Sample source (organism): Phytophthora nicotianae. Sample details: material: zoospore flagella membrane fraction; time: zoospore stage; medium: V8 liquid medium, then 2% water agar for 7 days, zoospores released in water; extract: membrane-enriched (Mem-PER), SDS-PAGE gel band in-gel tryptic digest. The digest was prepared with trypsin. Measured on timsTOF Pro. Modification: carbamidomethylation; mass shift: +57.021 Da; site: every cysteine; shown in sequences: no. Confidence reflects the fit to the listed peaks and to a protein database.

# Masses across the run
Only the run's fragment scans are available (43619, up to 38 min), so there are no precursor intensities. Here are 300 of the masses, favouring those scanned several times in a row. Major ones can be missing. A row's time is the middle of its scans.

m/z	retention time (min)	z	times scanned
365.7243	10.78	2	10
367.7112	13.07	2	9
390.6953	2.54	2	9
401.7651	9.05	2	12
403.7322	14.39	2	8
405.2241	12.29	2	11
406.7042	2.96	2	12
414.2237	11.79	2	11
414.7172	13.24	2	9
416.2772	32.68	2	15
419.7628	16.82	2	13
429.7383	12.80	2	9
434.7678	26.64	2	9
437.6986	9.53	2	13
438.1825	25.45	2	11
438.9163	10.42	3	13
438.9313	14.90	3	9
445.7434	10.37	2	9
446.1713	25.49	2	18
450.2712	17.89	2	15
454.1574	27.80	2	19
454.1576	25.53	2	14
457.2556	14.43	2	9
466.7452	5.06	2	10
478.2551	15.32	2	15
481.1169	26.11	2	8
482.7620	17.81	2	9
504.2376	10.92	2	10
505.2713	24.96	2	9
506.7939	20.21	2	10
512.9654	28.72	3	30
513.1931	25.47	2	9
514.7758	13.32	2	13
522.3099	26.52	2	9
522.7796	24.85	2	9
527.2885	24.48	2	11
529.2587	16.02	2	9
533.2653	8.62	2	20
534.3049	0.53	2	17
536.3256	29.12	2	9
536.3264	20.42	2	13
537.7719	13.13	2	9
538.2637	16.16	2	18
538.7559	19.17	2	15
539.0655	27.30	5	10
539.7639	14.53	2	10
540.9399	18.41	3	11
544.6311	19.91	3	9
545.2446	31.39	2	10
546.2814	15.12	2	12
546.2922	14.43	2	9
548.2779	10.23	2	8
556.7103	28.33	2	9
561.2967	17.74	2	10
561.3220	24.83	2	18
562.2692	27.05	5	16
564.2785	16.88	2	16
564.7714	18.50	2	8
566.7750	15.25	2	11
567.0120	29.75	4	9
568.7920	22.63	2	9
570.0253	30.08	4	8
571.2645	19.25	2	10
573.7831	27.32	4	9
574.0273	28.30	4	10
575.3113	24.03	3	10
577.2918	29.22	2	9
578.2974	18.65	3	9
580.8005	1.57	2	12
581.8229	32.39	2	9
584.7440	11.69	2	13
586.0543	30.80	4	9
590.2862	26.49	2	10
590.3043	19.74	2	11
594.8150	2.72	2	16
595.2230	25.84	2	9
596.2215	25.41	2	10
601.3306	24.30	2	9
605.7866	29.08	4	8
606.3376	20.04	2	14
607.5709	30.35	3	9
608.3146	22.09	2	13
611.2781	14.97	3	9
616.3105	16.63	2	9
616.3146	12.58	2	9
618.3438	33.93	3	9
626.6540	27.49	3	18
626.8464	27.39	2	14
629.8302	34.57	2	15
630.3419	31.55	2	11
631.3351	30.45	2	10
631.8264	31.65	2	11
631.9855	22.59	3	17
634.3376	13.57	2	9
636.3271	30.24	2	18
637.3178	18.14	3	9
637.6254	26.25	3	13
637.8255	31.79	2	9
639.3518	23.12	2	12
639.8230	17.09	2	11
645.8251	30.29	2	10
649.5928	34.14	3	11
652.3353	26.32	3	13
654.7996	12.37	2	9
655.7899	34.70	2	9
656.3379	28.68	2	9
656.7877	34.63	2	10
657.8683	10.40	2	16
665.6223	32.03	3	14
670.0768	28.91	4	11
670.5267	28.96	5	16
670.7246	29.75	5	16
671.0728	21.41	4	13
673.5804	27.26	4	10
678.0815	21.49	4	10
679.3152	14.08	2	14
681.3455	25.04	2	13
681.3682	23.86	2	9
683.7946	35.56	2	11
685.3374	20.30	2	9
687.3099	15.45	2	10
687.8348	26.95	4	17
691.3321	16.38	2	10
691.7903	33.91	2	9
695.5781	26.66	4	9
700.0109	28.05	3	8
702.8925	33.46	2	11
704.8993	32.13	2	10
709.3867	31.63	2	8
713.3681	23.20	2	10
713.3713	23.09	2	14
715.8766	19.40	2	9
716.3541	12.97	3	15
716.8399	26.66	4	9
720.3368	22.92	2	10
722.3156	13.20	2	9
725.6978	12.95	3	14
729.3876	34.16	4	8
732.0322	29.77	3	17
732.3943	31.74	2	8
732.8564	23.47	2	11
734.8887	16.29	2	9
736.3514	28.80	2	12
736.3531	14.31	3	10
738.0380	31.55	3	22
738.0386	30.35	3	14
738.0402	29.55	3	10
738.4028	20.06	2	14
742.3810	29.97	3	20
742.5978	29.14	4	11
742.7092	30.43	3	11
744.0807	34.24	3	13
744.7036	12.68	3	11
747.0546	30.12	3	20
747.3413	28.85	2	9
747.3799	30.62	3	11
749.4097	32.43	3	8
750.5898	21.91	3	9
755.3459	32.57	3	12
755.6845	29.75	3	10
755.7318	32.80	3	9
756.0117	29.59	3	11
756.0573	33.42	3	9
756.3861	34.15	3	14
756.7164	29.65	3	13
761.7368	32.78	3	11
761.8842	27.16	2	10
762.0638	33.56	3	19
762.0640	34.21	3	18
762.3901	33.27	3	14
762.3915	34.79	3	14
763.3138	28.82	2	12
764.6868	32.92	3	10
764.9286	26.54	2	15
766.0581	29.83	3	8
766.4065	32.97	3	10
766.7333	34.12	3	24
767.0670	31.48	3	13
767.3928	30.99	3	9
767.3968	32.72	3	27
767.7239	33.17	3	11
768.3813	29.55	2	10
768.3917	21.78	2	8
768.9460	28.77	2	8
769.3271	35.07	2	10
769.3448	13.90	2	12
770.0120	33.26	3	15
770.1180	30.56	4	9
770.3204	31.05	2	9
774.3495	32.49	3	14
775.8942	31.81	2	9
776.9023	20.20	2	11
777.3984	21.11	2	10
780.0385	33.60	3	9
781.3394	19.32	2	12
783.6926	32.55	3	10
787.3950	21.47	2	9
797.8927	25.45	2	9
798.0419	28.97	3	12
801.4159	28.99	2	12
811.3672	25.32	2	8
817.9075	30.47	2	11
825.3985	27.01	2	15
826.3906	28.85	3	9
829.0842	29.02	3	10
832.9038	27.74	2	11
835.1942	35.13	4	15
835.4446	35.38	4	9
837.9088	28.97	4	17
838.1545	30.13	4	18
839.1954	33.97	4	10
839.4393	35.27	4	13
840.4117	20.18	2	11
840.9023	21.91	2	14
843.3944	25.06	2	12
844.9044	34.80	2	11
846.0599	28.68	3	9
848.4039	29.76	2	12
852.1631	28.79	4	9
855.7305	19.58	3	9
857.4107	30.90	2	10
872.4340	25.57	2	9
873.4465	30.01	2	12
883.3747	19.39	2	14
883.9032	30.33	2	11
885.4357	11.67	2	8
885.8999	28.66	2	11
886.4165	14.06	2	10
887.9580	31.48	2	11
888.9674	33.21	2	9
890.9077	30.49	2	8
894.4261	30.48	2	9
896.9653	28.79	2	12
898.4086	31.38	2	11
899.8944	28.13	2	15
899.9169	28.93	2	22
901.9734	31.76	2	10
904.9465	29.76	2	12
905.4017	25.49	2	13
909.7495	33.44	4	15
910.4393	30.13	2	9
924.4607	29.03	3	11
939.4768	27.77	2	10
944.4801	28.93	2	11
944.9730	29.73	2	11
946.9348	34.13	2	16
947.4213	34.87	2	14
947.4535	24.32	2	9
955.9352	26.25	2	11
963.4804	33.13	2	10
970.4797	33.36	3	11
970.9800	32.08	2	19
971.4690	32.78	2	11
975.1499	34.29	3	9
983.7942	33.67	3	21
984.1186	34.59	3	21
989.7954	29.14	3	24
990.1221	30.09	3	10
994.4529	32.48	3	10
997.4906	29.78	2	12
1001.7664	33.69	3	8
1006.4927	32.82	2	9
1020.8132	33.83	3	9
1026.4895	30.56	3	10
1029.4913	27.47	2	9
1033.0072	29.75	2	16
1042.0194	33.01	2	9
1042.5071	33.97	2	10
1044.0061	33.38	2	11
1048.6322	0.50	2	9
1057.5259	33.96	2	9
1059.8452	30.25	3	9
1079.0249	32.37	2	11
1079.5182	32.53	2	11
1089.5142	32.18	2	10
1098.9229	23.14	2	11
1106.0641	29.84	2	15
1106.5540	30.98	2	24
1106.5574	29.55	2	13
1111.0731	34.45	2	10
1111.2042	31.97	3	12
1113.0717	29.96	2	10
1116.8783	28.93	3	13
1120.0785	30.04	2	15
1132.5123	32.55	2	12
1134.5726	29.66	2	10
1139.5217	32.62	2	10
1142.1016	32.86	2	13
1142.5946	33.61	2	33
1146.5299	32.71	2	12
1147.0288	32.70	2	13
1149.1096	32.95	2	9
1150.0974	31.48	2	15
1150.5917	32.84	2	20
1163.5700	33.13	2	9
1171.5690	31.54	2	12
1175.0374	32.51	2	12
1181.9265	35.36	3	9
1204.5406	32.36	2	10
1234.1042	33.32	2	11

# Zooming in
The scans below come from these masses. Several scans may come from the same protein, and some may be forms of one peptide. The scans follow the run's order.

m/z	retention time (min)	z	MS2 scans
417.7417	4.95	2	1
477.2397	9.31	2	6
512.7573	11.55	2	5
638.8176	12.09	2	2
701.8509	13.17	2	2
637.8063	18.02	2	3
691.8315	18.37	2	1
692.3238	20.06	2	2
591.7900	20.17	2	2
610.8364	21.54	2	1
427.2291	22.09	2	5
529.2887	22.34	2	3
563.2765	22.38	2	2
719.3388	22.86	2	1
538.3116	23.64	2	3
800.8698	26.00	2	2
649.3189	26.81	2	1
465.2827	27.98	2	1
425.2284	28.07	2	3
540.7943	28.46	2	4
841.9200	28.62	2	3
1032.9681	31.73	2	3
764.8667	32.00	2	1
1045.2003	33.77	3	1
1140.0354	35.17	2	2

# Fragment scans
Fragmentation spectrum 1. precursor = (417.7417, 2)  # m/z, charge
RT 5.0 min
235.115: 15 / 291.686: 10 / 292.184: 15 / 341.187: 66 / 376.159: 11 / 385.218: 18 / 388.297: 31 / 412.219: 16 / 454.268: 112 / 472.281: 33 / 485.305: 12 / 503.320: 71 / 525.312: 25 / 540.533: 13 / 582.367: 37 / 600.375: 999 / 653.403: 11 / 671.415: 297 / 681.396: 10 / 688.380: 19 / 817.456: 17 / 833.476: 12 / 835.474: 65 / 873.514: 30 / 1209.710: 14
Assignments:
- 291.686: y5-H2O^2
- 292.184: y5-NH3^2
- 341.187: int(PDK)
- 388.297: y3
- 454.268: int(PDKL)
- 485.305: y4-H2O
- 503.320: y4
- 582.367: y5-H2O
- 600.375: y5
- 653.403: y6-H2O
- 671.415: y6
- 688.380: b6
Putative IDs:
1) YAPDKLK (99%)
From: Lipase (AM587_10003767, W2GWB4)

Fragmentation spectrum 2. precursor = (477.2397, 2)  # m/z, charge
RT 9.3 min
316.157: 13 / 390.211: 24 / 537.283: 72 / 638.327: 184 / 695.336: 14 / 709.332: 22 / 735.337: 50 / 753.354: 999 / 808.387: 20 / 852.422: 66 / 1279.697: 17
Assignments:
- 390.211: y3
- 537.283: y4
- 638.327: y5
- 735.337: y6-H2O
- 753.354: y6
- 852.422: y7
Putative IDs:
1) TVDTFNTR (99%)
From: Lipase (AM587_10003767, W2GWB4)

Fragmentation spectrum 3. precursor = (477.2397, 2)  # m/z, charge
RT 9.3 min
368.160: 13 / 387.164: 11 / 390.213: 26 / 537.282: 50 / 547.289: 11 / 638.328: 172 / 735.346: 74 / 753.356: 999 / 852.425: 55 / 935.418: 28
Same precursor as scan 2 and at about the same time. The peaks in common include scan 2's y3, y4, y5, y6 and y7.
Assignments:
- 390.213: y3
- 537.282: y4
- 638.328: y5
- 735.346: y6-H2O
- 753.356: y6
- 852.425: y7
Putative IDs:
1) TVDTFNTR (99%)
From: Lipase (AM587_10003767, W2GWB4)

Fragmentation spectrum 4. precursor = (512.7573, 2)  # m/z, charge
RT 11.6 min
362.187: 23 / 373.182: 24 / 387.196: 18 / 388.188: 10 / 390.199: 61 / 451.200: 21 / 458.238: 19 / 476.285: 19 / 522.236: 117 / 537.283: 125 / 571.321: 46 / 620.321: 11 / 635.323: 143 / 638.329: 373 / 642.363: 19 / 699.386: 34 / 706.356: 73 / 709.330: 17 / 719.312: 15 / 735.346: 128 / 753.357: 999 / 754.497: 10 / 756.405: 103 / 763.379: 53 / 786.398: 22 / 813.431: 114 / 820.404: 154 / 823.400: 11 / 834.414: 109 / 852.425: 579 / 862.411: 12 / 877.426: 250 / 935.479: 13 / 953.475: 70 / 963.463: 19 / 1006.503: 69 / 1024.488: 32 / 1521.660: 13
Compared with scan 2, the neutral mass is about 71.04 Da heavier. The peaks in common include that scan's y4, y5, y6 and y7.
Assignments:
- 373.182: y3-NH3
- 537.283: y4
- 620.321: y5-H2O
- 638.329: y5
- 735.346: y6-H2O
- 753.357: y6
- 834.414: y7-H2O
- 852.425: y7
- 953.475: y8
Putative IDs:
1) ATVDTFNTR (99%)
From: Lipase (AM587_10003767, W2GWB4)

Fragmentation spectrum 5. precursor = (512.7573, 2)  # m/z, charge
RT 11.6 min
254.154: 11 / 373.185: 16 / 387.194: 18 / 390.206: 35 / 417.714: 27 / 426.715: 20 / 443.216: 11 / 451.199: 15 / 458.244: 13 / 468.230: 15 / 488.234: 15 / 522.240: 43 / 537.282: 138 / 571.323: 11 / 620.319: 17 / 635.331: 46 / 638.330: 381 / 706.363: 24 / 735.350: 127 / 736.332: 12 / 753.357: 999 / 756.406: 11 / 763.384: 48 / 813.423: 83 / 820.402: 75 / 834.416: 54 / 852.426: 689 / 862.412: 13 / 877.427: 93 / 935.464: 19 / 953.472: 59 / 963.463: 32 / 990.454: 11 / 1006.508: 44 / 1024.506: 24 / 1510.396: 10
Same precursor as scan 4 and at about the same time. The peaks in common include that scan's y4, y5, y6, y7 and y8.
Assignments:
- 254.154: b3-H2O
- 373.185: y3-NH3
- 387.194: b4
- 390.206: y3
- 417.714: y7-H2O^2
- 426.715: y7^2
- 468.230: y8-H2O^2
- 488.234: b5
- 537.282: y4
- 620.319: y5-H2O
- 638.330: y5
- 735.350: y6-H2O
- 736.332: y6-NH3
- 753.357: y6
- 834.416: y7-H2O
- 852.426: y7
- 935.464: y8-H2O
- 953.472: y8
- 1024.506: p
Putative IDs:
1) ATVDTFNTR (99%)
From: Lipase (AM587_10003767, W2GWB4)

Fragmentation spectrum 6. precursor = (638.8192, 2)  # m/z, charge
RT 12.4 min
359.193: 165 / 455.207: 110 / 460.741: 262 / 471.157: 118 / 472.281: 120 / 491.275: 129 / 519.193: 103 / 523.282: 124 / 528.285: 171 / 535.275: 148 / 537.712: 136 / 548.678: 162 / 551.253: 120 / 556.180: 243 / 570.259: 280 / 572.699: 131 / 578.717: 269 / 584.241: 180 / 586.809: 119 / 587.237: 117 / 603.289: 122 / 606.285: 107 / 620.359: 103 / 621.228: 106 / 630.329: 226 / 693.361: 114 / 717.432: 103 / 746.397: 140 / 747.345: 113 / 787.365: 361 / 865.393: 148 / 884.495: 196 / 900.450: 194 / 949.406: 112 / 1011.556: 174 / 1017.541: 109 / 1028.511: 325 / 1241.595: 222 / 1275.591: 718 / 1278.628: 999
Assignments:
- 787.365: y7
- 900.450: y8
- 1028.511: y9
Putative IDs:
1) FTQIDAQNPSR (75%)
From: Kinetochore protein SPC25 (L914_14067, W2MW77), if the peptide is right

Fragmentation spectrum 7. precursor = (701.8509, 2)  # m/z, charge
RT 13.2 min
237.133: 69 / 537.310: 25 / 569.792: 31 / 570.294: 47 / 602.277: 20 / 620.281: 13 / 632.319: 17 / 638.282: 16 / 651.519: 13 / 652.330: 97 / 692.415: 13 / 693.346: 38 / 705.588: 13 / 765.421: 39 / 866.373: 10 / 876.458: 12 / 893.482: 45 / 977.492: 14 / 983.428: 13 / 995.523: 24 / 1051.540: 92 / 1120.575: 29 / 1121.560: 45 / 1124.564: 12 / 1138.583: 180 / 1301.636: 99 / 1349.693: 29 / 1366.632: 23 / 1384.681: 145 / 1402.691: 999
Assignments:
- 537.310: y4
- 569.792: y10^2
- 620.281: b11-NH3^2
- 638.282: b6
- 652.330: y5
- 693.346: p-NH3^2
- 765.421: y6
- 866.373: b8
- 876.458: y7-NH3
- 893.482: y7
- 977.492: y8-NH3
- 1051.540: y9
- 1120.575: y10-H2O
- 1121.560: y10-NH3
- 1138.583: y10
- 1301.636: y11
- 1402.691: p
Putative IDs:
1) TYSGTQIDFDKK (99%)
From: Uncharacterized protein (AM587_10007889, A0A0W8DAS2)

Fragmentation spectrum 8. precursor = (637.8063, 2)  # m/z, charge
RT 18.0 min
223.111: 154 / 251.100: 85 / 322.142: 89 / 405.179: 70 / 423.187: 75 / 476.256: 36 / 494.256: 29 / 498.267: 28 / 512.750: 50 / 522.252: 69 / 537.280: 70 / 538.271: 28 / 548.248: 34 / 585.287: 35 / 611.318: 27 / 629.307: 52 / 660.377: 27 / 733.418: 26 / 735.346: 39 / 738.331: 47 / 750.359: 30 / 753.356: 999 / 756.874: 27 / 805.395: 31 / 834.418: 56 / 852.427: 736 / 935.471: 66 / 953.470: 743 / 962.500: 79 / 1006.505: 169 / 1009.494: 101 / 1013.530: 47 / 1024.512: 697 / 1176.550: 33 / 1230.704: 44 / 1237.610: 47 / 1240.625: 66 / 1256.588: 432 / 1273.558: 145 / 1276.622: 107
Against scan 4, the neutral mass is about 250.10 Da heavier. Recurring here: that scan's y4, y6, y7 and y8.
Assignments:
- 223.111: a2
- 251.100: b2
- 322.142: b3
- 405.179: b4-H2O
- 423.187: b4
- 512.750: y9^2
- 522.252: b5
- 537.280: y4
- 585.287: y10-H2O^2
- 735.346: y6-H2O
- 738.331: b7
- 753.356: y6
- 834.418: y7-H2O
- 852.427: y7
- 935.471: y8-H2O
- 953.470: y8
- 1006.505: y9-H2O
- 1024.512: y9
Putative IDs:
1) SYATVDTFNTR (99%)
From: Lipase (AM587_10003767, W2GWB4)

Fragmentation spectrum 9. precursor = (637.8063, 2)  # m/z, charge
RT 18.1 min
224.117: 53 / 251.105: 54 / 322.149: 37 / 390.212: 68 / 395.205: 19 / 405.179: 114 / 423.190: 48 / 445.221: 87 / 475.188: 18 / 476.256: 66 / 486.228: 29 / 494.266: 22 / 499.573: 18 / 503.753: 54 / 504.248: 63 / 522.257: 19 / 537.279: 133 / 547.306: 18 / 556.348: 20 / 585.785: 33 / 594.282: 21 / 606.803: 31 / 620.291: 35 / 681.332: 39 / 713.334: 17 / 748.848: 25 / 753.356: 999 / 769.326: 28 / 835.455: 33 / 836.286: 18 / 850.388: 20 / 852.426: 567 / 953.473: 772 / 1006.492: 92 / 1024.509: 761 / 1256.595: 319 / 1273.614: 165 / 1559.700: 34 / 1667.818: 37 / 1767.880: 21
The same precursor as scan 8 and at about the same time. Recurring here: scan 8's b2, b4, b5, y4, y6, y7, y8 and y9.
Assignments:
- 251.105: b2
- 390.212: y3
- 405.179: b4-H2O
- 423.190: b4
- 494.266: a5
- 503.753: y9-H2O^2
- 504.248: b5-H2O
- 522.257: b5
- 537.279: y4
- 753.356: y6
- 852.426: y7
- 953.473: y8
- 1006.492: y9-H2O
- 1024.509: y9
Putative IDs:
1) SYATVDTFNTR (99%)
From: Lipase (AM587_10003767, W2GWB4)

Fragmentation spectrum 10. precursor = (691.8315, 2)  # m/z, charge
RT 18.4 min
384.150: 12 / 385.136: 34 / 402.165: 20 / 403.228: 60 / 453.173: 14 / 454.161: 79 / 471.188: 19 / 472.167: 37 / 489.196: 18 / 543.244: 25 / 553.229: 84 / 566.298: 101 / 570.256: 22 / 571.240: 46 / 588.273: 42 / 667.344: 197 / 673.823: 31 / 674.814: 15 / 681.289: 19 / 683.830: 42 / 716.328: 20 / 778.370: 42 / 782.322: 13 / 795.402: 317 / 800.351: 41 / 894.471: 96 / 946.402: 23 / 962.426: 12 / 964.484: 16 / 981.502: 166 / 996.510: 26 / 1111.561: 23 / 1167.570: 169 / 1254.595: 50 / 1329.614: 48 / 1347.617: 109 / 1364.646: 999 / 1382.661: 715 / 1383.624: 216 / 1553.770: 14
Assignments:
- 384.150: b4-H2O
- 385.136: b4-NH3
- 402.165: b4
- 403.228: y3
- 471.188: b5-H2O
- 472.167: b5-NH3
- 489.196: b5
- 566.298: y4
- 570.256: b6-H2O
- 571.240: b6-NH3
- 588.273: b6
- 667.344: y5
- 716.328: b7
- 778.370: y6-NH3
- 795.402: y6
- 800.351: b8-NH3
- 894.471: y7
- 962.426: b9-H2O
- 964.484: y8-NH3
- 981.502: y8
- 1167.570: y10
- 1254.595: y11
- 1382.661: p
Putative IDs:
1) QSGESVQTYLDR (99%)
From: Lipase (AM587_10003767, W2GWB4)

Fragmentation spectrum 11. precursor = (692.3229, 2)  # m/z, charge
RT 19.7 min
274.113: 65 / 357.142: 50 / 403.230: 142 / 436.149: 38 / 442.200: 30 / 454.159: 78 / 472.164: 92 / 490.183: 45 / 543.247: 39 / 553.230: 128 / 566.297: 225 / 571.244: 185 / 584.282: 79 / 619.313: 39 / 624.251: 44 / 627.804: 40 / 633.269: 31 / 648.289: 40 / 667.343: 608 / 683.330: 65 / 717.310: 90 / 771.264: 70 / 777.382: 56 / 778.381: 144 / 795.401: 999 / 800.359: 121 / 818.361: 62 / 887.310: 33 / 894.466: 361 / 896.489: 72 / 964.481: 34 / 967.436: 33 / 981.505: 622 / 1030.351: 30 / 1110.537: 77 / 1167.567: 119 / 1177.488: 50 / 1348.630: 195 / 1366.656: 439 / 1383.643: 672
Relative to scan 10, the neutral mass is about 0.98 Da heavier. Shared peaks include scan 10's y3, y4, y5, y6, y7, y8 and y10. Moved by the same mass: scan 10's b5 to 490.183, b7 to 717.310.
Assignments:
- 403.230: y3
- 472.164: b5-H2O
- 490.183: b5
- 566.297: y4
- 571.244: b6-H2O
- 584.282: y10^2
- 627.804: y11^2
- 667.343: y5
- 683.330: p-H2O^2
- 717.310: b7
- 777.382: y6-H2O
- 778.381: y6-NH3
- 795.401: y6
- 818.361: b8
- 894.466: y7
- 964.481: y8-NH3
- 981.505: y8
- 1110.537: y9
- 1167.567: y10
- 1383.643: p
Putative IDs:
1) Q[Deamidated]SGESVQTYLDR (99%)
From: Lipase (AM587_10003767, W2GWB4)

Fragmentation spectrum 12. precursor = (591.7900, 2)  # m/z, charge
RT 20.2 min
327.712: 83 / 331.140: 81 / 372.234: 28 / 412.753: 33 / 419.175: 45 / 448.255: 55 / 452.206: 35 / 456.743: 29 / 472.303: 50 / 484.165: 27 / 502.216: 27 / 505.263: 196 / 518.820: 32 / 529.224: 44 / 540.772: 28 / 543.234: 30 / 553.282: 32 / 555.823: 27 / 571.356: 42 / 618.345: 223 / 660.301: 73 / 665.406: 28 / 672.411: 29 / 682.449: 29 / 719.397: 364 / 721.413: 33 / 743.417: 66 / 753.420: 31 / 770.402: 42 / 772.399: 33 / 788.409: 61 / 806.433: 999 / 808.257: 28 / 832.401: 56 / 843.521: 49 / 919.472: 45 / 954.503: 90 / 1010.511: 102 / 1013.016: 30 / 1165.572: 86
Assignments:
- 505.263: y5
- 618.345: y6
- 660.301: b7-H2O
- 719.397: y7
- 788.409: y8-H2O
- 806.433: y8
- 1010.511: y10
Putative IDs:
1) GDGFSTIGDSVK (90%)
From: Lipase (AM587_10003767, W2GWB4)

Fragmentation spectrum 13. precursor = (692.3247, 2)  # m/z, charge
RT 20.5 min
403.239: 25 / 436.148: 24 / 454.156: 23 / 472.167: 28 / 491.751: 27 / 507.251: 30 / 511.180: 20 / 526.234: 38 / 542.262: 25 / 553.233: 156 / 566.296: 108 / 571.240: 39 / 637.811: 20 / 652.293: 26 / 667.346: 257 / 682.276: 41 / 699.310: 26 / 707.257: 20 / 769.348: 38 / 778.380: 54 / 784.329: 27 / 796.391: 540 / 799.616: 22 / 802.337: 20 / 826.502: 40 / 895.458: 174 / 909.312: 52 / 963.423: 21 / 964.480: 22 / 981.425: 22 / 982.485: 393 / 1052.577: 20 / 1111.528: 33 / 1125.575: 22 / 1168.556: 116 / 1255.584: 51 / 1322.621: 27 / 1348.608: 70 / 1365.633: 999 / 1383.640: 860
Same precursor as scan 11. A modification may sit on another residue here, which would move the fragments between the two sites. The peaks in common include scan 11's y3, y4 and y5.
Assignments:
- 403.239: y3
- 472.167: b5-NH3
- 491.751: y8^2
- 507.251: int(Q[Deamidated]TYL)
- 566.296: y4
- 571.240: b6-NH3
- 667.346: y5
- 699.310: b7-H2O
- 778.380: y6-H2O
- 796.391: y6
- 895.458: y7
- 963.423: b9-H2O
- 964.480: y8-H2O
- 981.425: b9
- 982.485: y8
- 1111.528: y9
- 1168.556: y10
- 1255.584: y11
- 1383.640: p
Putative IDs:
1) QSGESVQ[Deamidated]TYLDR (99%)
From: Lipase (AM587_10003767, W2GWB4)

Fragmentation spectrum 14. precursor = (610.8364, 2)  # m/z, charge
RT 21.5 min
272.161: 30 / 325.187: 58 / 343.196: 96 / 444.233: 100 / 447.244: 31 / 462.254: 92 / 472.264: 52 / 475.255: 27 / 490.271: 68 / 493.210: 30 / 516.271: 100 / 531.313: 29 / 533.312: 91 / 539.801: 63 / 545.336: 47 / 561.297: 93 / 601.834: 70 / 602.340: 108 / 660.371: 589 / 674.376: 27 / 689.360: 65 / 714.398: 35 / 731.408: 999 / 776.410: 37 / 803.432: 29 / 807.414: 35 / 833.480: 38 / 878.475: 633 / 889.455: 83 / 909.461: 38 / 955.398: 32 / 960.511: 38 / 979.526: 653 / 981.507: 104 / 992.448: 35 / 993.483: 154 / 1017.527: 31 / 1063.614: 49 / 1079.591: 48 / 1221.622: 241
Assignments:
- 272.161: int(AVT)
- 325.187: b4-H2O
- 343.196: b4
- 472.264: b5-H2O
- 490.271: b5
- 533.312: a6
- 539.801: y11^2
- 561.297: b6
- 601.834: p-H2O^2
- 660.371: y7
- 689.360: b8
- 731.408: y8
- 878.475: y9
- 979.526: y10
- 1017.527: b11
Putative IDs:
1) AAVTFAGASQLGK (99%)
From: Lipase (AM587_10003767, W2GWB4)

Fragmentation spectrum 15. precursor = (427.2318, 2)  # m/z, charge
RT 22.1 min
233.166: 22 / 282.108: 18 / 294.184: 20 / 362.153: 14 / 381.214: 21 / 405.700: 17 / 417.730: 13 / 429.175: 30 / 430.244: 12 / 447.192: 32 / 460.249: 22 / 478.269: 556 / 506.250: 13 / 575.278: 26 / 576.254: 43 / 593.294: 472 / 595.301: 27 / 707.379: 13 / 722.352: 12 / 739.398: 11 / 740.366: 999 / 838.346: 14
Assignments:
- 233.166: a2
- 294.184: y2
- 381.214: y3
- 447.192: int(FDPS)
- 460.249: y4-H2O
- 478.269: y4
- 575.278: y5-H2O
- 593.294: y5
- 722.352: y6-H2O
- 740.366: y6
Putative IDs:
1) IFDPSFK (90%)
From: Lipase (AM587_10003767, W2GWB4)

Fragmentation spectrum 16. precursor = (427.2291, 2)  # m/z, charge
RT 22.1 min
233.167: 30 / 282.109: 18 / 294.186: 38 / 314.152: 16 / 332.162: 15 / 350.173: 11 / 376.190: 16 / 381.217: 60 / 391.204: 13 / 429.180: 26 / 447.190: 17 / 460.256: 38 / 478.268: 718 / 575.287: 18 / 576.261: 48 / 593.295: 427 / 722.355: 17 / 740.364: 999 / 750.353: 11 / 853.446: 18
Same precursor as scan 15 and at about the same time. The peaks in common include that scan's y2, y3, y4, y5 and y6.
Assignments:
- 233.167: a2
- 294.186: y2
- 314.152: int(PSF-H2O)
- 332.162: int(PSF)
- 376.190: b3
- 381.217: y3
- 447.190: int(FDPS)
- 460.256: y4-H2O
- 478.268: y4
- 575.287: y5-H2O
- 576.261: y5-NH3
- 593.295: y5
- 722.355: y6-H2O
- 740.364: y6
- 853.446: p
Putative IDs:
1) IFDPSFK (99%)
From: Lipase (AM587_10003767, W2GWB4)

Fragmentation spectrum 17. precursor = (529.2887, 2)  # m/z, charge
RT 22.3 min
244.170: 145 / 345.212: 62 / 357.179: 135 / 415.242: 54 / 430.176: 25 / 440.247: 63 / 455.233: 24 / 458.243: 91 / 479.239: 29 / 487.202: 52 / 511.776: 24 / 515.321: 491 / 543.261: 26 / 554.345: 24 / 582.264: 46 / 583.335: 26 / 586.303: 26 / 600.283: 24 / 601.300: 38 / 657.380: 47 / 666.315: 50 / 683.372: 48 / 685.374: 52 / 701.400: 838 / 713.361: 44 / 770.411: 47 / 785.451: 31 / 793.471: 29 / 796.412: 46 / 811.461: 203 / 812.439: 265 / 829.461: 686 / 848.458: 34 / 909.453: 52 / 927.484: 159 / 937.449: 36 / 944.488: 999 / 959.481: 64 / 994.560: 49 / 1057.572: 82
Assignments:
- 244.170: y2
- 345.212: y3
- 357.179: b3
- 430.176: int(DQW)
- 458.243: int(WGIT)
- 515.321: y5
- 543.261: b4
- 582.264: b5-H2O
- 600.283: b5
- 685.374: a6
- 701.400: y6
- 713.361: b6
- 796.412: b7-H2O
- 811.461: y7-H2O
- 812.439: y7-NH3
- 829.461: y7
- 944.488: y8
- 1057.572: p
Putative IDs:
1) LDQWGITPK (99%)
From: Lipase (AM587_10003767, W2GWB4)

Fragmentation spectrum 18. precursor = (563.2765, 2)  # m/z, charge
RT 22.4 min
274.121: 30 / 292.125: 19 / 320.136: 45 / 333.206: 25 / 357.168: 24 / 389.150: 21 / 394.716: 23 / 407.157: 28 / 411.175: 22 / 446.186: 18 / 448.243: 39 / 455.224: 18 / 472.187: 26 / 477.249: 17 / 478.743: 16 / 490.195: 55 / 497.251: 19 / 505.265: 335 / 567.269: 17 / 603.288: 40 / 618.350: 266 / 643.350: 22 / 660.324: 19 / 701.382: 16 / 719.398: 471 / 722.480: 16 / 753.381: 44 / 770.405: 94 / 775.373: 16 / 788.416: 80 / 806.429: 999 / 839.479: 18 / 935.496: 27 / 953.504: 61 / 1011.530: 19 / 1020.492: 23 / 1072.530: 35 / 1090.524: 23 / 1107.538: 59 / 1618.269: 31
Relative to scan 12, the neutral mass is about 57.03 Da lighter. Recurring here: scan 12's y5, y6, y7 and y8. Shifted by that mass: scan 12's y10 to 953.504 (y9 here).
Assignments:
- 389.150: b4-H2O
- 394.716: y8-H2O^2
- 407.157: b4
- 448.243: y4
- 477.249: y9^2
- 490.195: b5-H2O
- 497.251: y10-NH3^2
- 505.265: y5
- 618.350: y6
- 701.382: y7-H2O
- 719.398: y7
- 788.416: y8-H2O
- 806.429: y8
- 935.496: y9-H2O
- 953.504: y9
Putative IDs:
1) DGFSTIGDSVK (99%)
From: Lipase (AM587_10003767, W2GWB4)

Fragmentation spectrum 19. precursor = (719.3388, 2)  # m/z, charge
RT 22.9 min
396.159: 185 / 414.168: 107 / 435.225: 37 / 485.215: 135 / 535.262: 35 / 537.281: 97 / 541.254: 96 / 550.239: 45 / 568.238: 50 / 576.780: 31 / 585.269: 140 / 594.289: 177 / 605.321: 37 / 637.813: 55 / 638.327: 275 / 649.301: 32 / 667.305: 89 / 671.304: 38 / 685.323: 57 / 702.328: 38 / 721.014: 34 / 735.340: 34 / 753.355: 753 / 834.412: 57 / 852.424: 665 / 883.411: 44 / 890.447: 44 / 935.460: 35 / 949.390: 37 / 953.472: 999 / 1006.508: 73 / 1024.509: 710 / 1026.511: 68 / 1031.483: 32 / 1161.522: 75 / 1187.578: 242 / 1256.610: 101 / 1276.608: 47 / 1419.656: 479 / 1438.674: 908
Relative to scan 8, this peptide measures about 163.07 Da heavier. Shared peaks include that scan's y4, y6, y7, y8 and y9. Shifted by that mass, divided by the ion's charge: scan 8's b2 to 414.168 (b3 here), b5 to 685.323 (b6 here), y9^2 to 594.289 (y10^2 here).
Assignments:
- 396.159: b3-H2O
- 414.168: b3
- 435.225: int(YATV)
- 537.281: y4
- 568.238: b5-H2O
- 594.289: y10^2
- 637.813: y11^2
- 638.327: y5
- 667.305: b6-H2O
- 685.323: b6
- 735.340: y6-H2O
- 753.355: y6
- 834.412: y7-H2O
- 852.424: y7
- 935.460: y8-H2O
- 953.472: y8
- 1006.508: y9-H2O
- 1024.509: y9
- 1187.578: y10
Putative IDs:
1) YSYATVDTFNTR (99%)
From: Lipase (AM587_10003767, W2GWB4)

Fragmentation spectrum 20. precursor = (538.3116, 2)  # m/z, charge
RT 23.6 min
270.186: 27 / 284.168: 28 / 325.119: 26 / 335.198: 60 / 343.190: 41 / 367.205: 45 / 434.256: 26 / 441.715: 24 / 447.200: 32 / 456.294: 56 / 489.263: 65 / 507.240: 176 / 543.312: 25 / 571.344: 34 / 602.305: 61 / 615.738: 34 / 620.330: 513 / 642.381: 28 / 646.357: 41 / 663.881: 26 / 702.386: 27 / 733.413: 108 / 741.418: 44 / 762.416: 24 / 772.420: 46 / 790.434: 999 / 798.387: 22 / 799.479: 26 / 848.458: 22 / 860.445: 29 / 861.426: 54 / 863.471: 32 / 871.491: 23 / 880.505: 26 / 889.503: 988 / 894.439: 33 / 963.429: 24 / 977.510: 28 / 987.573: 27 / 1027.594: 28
Assignments:
- 335.198: y3
- 367.205: y7^2
- 507.240: y5
- 620.330: y6
- 733.413: y7
- 741.418: b8
- 772.420: y8-H2O
- 790.434: y8
- 871.491: y9-H2O
- 889.503: y9
Putative IDs:
1) SVVGILGDSTK (90%)
From: Lipase (AM587_10003767, W2GWB4)

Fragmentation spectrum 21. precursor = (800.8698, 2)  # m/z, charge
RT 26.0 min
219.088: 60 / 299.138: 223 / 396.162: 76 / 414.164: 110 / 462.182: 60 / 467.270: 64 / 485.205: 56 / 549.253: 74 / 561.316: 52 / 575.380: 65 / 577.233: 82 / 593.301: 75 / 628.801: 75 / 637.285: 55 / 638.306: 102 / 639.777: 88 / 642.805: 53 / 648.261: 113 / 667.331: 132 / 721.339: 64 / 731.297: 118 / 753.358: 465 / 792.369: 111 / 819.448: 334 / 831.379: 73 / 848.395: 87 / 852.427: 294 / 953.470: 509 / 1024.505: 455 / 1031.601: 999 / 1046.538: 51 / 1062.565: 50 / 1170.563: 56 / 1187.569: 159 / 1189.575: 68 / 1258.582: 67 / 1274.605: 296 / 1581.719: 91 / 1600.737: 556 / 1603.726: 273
Compared with scan 19, this peptide measures about 163.06 Da heavier. Shared peaks include that scan's y6, y7, y8, y9 and y10. Moved by the same mass: scan 19's b3 to 577.233 (b4 here), b6 to 848.395 (b7 here).
Assignments:
- 299.138: a2
- 396.162: b3-H2O
- 414.164: b3
- 485.205: int(YSYA)
- 577.233: b4
- 628.801: y11-H2O^2
- 648.261: b5
- 731.297: b6-H2O
- 753.358: y6
- 792.369: p-NH3^2
- 848.395: b7
- 852.427: y7
- 953.470: y8
- 1024.505: y9
- 1170.563: y10-NH3
- 1187.569: y10
- 1274.605: y11
- 1600.737: p
Putative IDs:
1) YYSYATVDTFNTR (99%)
From: Lipase (AM587_10003767, W2GWB4)

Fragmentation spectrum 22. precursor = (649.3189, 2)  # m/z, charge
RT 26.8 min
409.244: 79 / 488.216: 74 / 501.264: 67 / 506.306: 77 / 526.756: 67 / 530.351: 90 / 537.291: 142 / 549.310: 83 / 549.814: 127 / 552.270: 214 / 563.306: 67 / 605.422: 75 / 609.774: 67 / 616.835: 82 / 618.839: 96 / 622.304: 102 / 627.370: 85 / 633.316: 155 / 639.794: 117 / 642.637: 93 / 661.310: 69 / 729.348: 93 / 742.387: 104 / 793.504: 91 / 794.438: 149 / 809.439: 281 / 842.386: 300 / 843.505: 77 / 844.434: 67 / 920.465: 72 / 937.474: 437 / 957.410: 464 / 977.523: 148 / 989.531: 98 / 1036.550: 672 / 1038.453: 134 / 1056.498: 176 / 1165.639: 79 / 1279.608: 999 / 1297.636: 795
Assignments:
- 622.304: y5
- 729.348: b7-H2O
- 842.386: y7
- 844.434: b8
- 957.410: y8
- 1038.453: y9-H2O
- 1056.498: y9
- 1297.636: p
Putative IDs:
1) QLVDGYAPFCK (99%)
From: Uncharacterized protein (AM587_10007889, A0A0W8DAS2)

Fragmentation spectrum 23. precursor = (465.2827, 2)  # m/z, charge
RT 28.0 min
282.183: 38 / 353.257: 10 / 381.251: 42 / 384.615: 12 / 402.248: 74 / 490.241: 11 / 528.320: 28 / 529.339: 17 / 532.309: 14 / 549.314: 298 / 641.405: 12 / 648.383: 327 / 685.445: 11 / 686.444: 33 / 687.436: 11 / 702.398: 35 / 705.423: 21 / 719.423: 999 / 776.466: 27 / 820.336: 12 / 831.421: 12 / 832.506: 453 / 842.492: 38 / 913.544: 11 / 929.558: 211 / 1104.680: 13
Assignments:
- 282.183: b3
- 353.257: a4
- 381.251: b4
- 402.248: y4
- 528.320: b5
- 549.314: y5
- 641.405: b6
- 648.383: y6
- 702.398: y7-NH3
- 719.423: y7
- 832.506: y8
- 929.558: p
Putative IDs:
1) PLAVFIGGR (99%)
From: Lipase (AM587_10003767, W2GWB4)

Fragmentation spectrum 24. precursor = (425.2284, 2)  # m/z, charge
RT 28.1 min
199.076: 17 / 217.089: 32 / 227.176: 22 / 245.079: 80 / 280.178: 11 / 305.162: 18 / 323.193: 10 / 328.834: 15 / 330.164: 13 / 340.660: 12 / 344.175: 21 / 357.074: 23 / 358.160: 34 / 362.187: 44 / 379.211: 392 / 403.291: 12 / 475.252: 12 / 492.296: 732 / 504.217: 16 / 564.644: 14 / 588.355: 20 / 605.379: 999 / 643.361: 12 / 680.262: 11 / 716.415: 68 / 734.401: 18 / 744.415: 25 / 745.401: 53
Assignments:
- 227.176: int(LL)
- 245.079: b2
- 305.162: y2-NH3
- 330.164: a3
- 358.160: b3
- 362.187: y3-NH3
- 379.211: y3
- 492.296: y4
- 588.355: y5-NH3
- 605.379: y5
- 716.415: y6-H2O
Putative IDs:
1) DELLGFR (95%)
From: Lipase (AM587_10003767, W2GWB4)

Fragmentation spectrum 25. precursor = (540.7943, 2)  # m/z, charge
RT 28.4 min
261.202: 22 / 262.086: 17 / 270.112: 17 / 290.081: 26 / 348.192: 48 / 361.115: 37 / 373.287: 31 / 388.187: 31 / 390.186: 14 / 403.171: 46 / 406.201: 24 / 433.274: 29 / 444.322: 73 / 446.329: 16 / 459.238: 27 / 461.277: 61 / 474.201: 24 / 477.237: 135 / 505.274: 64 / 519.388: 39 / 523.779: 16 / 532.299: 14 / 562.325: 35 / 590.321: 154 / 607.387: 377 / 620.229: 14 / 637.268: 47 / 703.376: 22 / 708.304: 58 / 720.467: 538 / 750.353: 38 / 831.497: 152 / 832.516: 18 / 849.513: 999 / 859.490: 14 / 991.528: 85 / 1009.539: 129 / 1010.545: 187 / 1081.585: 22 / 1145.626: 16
Assignments:
- 262.086: int(CE-CO)
- 290.081: int(CE)
- 348.192: int(LYA)
- 361.115: b3
- 373.287: y3
- 388.187: int(ELY-H2O)
- 406.201: int(ELY)
- 444.322: y4
- 461.277: int(LYAI)
- 474.201: b4
- 477.237: int(ELYA)
- 505.274: y8^2
- 607.387: y5
- 637.268: b5
- 708.304: b6
- 720.467: y6
- 831.497: y7-H2O
- 849.513: y7
- 991.528: y8-H2O
- 1009.539: y8
Putative IDs:
1) ACELYAIIK (99%)
From: Lipase (AM587_10003767, W2GWB4)

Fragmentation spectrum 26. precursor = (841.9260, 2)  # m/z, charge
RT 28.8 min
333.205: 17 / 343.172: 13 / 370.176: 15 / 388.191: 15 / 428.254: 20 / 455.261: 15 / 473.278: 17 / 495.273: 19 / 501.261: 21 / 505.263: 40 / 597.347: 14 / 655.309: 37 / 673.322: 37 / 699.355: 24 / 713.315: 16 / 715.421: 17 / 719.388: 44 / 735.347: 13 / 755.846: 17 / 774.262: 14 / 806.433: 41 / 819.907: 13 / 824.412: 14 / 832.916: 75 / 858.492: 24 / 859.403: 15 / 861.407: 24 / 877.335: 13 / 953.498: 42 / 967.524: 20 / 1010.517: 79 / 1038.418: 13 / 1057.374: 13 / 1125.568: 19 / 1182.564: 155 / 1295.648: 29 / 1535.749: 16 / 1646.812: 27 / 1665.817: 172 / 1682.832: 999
Against scan 12, the neutral mass is about 500.27 Da heavier. Shared peaks include scan 12's y5, y7, y8 and y10.
Assignments:
- 370.176: b4-H2O
- 501.261: b5
- 505.263: y5
- 655.309: b7-H2O
- 673.322: b7
- 713.315: b8-NH3
- 719.388: y7
- 806.433: y8
- 832.916: p-H2O^2
- 859.403: b9-H2O
- 953.498: y9
- 1010.517: y10
- 1182.564: y12
- 1295.648: y13
- 1682.832: p
Putative IDs:
1) QGTTLGDGFSTIGDSVK (90%)
From: Lipase (AM587_10003767, W2GWB4)

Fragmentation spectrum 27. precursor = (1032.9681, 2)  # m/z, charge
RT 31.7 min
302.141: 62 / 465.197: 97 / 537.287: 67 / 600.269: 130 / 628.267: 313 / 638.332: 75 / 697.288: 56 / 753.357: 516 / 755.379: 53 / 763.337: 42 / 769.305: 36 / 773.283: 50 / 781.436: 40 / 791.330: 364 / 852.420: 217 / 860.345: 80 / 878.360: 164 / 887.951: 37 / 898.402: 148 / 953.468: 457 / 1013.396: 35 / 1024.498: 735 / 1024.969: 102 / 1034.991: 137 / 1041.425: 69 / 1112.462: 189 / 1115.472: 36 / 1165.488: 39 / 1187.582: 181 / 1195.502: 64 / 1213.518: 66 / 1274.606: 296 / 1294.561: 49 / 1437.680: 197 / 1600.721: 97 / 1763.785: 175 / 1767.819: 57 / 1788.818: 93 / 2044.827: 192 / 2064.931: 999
Relative to scan 21, this peptide measures about 464.20 Da heavier. Shared peaks include that scan's y6, y7, y8, y9, y10 and y11. Moved by the same mass: that scan's b3 to 878.360 (b7 here), b4 to 1041.425 (b8 here), b5 to 1112.462 (b9 here).
Assignments:
- 465.197: b4
- 537.287: y4
- 600.269: a5
- 628.267: b5
- 638.332: y5
- 753.357: y6
- 763.337: a6
- 791.330: b6
- 852.420: y7
- 860.345: b7-H2O
- 878.360: b7
- 953.468: y8
- 1024.498: y9
- 1041.425: b8
- 1112.462: b9
- 1187.582: y10
- 1195.502: b10-H2O
- 1213.518: b10
- 1274.606: y11
- 1294.561: b11-H2O
- 1437.680: y12
- 1600.721: y13
- 1763.785: y14
- 2064.931: p
Putative IDs:
1) SDVYYYSYATVDTFNTR (99%)
From: Lipase (AM587_10003767, W2GWB4)

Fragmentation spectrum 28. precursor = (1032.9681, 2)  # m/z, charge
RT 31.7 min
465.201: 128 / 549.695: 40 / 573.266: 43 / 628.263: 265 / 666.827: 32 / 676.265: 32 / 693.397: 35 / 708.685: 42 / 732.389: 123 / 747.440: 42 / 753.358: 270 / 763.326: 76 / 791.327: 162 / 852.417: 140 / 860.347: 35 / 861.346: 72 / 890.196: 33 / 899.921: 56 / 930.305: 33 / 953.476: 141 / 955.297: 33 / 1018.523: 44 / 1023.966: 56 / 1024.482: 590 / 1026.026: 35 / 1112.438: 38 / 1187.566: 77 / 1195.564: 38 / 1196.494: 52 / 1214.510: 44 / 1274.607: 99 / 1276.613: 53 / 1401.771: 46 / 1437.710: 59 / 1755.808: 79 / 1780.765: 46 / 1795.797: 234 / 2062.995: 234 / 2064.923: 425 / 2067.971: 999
Same precursor as scan 27 and at about the same time. The peaks in common include scan 27's b5, b6, b9, y6, y7, y8, y10 and y11.
Assignments:
- 465.201: b4
- 628.263: b5
- 753.358: y6
- 791.327: b6
- 852.417: y7
- 860.347: b7-H2O
- 953.476: y8
- 1023.966: p-H2O^2
- 1112.438: b9
- 1187.566: y10
- 1274.607: y11
- 2064.923: p
Putative IDs:
1) SDVYYYSYATVDTFNTR (90%)
From: Lipase (AM587_10003767, W2GWB4)

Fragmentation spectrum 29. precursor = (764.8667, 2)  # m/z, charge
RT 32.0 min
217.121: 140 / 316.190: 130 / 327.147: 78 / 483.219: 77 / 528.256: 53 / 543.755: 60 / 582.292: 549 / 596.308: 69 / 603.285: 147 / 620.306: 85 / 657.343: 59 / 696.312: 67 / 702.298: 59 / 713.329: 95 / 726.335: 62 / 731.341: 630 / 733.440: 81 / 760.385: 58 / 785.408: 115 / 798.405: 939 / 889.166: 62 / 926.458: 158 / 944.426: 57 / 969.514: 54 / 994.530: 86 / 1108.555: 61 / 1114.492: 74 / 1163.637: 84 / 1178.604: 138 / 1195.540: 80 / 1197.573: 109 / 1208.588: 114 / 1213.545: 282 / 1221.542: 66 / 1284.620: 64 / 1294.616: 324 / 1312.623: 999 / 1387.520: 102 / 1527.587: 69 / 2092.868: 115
Assignments:
- 217.121: y2
- 316.190: y3
- 582.292: int(PNDGVV)
- 603.285: b5
- 713.329: b6-H2O
- 731.341: b6
- 798.405: y8
- 926.458: y9
- 1114.492: b10
- 1195.540: b11-H2O
- 1213.545: b11
- 1294.616: b12-H2O
- 1312.623: b12
Putative IDs:
1) LSTDWQPNDGVVPT (90%)
From: Lipase (AM587_10003767, W2GWB4)

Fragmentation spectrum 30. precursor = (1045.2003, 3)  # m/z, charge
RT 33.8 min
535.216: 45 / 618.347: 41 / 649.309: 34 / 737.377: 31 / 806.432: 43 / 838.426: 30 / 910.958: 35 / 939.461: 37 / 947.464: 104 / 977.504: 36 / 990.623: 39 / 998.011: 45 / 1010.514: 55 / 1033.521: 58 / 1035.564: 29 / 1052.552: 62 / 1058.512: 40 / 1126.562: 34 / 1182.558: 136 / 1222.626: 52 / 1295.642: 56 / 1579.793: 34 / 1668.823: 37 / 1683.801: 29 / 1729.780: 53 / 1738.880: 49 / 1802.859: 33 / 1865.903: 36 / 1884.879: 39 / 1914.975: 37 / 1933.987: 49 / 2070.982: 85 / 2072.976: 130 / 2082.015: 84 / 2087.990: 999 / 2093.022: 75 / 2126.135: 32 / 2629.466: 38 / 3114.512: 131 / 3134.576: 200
Relative to scan 26, the neutral mass is about 1450.74 Da heavier. Recurring here: that scan's y8, y10, y12 and y13.
Assignments:
- 618.347: y6
- 737.377: b6
- 806.432: y8
- 838.426: b7
- 910.958: b17-H2O^2
- 939.461: b8
- 947.464: y19^2
- 1010.514: y10
- 1052.552: b9
- 1182.558: y12
- 1222.626: b11-H2O
- 1295.642: y13
- 1579.793: b14
- 1933.987: b18-H2O
- 2082.015: y21
Putative IDs:
1) NWVHSITTISTPNQGTTLGDGFSTIGDSVK (90%)
From: Lipase (AM587_10003767, W2GWB4)

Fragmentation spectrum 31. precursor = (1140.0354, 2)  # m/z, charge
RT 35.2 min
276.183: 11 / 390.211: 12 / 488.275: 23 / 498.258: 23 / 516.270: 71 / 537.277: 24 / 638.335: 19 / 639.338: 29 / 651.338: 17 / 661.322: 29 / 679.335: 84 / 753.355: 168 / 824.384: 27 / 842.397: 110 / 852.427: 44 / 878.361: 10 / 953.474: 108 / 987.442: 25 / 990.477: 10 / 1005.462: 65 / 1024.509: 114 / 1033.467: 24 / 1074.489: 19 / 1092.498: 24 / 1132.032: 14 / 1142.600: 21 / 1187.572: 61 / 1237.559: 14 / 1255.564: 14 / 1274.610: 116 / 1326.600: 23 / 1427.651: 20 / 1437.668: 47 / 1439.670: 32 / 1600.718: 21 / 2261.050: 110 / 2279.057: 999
Compared with scan 27, the neutral mass is about 214.13 Da heavier. Shared peaks include that scan's y6, y7, y8, y9, y10, y11, y12 and y13. Moved by the same mass: scan 27's b4 to 679.335 (b6 here), b5 to 842.397 (b7 here), b6 to 1005.462 (b8 here), b7 to 1092.498 (b9 here), b8 to 1255.564 (b10 here).
Assignments:
- 390.211: y3
- 488.275: a5
- 498.258: b5-H2O
- 516.270: b5
- 537.277: y4
- 638.335: y5
- 651.338: a6
- 661.322: b6-H2O
- 679.335: b6
- 753.355: y6
- 824.384: b7-H2O
- 842.397: b7
- 852.427: y7
- 953.474: y8
- 987.442: b8-H2O
- 1005.462: b8
- 1024.509: y9
- 1074.489: b9-H2O
- 1092.498: b9
- 1187.572: y10
- 1237.559: b10-H2O
- 1255.564: b10
- 1274.610: y11
- 1326.600: b11
- 1427.651: b12
- 1437.668: y12
- 1600.718: y13
- 2279.057: p
Putative IDs:
1) TLSDVYYYSYATVDTFNTR (99%)
From: Lipase (AM587_10003767, W2GWB4)

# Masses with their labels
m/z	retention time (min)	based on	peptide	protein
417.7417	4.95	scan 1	YAPDKLK	Lipase (W2GWB4)
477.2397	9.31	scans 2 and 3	TVDTFNTR	Lipase (W2GWB4)
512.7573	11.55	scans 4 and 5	ATVDTFNTR	Lipase (W2GWB4)
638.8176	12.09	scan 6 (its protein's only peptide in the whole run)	FTQIDAQNPSR (uncertain)	Kinetochore protein SPC25 (W2MW77), if the peptide is right (rests on one peptide)
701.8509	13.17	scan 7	TYSGTQIDFDKK	Uncharacterized protein (A0A0W8DAS2)
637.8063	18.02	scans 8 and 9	SYATVDTFNTR	Lipase (W2GWB4)
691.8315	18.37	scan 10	QSGESVQTYLDR	Lipase (W2GWB4)
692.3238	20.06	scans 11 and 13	QSGESVQ[Deamidated]TYLDR	Lipase (W2GWB4)
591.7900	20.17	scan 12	GDGFSTIGDSVK	Lipase (W2GWB4)
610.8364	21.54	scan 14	AAVTFAGASQLGK	Lipase (W2GWB4)
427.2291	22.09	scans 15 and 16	IFDPSFK	Lipase (W2GWB4)
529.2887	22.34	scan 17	LDQWGITPK	Lipase (W2GWB4)
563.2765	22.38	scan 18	DGFSTIGDSVK	Lipase (W2GWB4)
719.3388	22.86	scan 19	YSYATVDTFNTR	Lipase (W2GWB4)
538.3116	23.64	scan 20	SVVGILGDSTK	Lipase (W2GWB4)
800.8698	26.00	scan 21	YYSYATVDTFNTR	Lipase (W2GWB4)
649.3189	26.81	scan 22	QLVDGYAPFCK	Uncharacterized protein (A0A0W8DAS2)
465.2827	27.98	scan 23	PLAVFIGGR	Lipase (W2GWB4)
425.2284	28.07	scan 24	DELLGFR	Lipase (W2GWB4)
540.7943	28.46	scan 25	ACELYAIIK	Lipase (W2GWB4)
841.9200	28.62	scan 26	QGTTLGDGFSTIGDSVK	Lipase (W2GWB4)
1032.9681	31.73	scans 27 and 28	SDVYYYSYATVDTFNTR	Lipase (W2GWB4)
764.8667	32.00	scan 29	LSTDWQPNDGVVPT	Lipase (W2GWB4)
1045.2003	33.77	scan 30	NWVHSITTISTPNQGTTLGDGFSTIGDSVK	Lipase (W2GWB4)
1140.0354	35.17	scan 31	TLSDVYYYSYATVDTFNTR	Lipase (W2GWB4)

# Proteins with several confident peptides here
- Scans 1, 2, 3, 4, 5, 8, 9, 10, 11, 12, 13, 14, 15, 16, 17, 18, 19, 20, 21, 23, 24, 25, 26, 27, 28, 29, 30 and 31: 21 peptides of Lipase (AM587_10003767, W2GWB4). These scans cover residues 41-47, 82-90, 175-204, 212-222, 229-249, 255-261, 282-300, 321-350 and 360-372 of its 479 residues.
- Scans 7 and 22: 2 peptides of Uncharacterized protein (AM587_10007889, A0A0W8DAS2). These scans cover residues 65-76 and 92-102 of its 247 residues.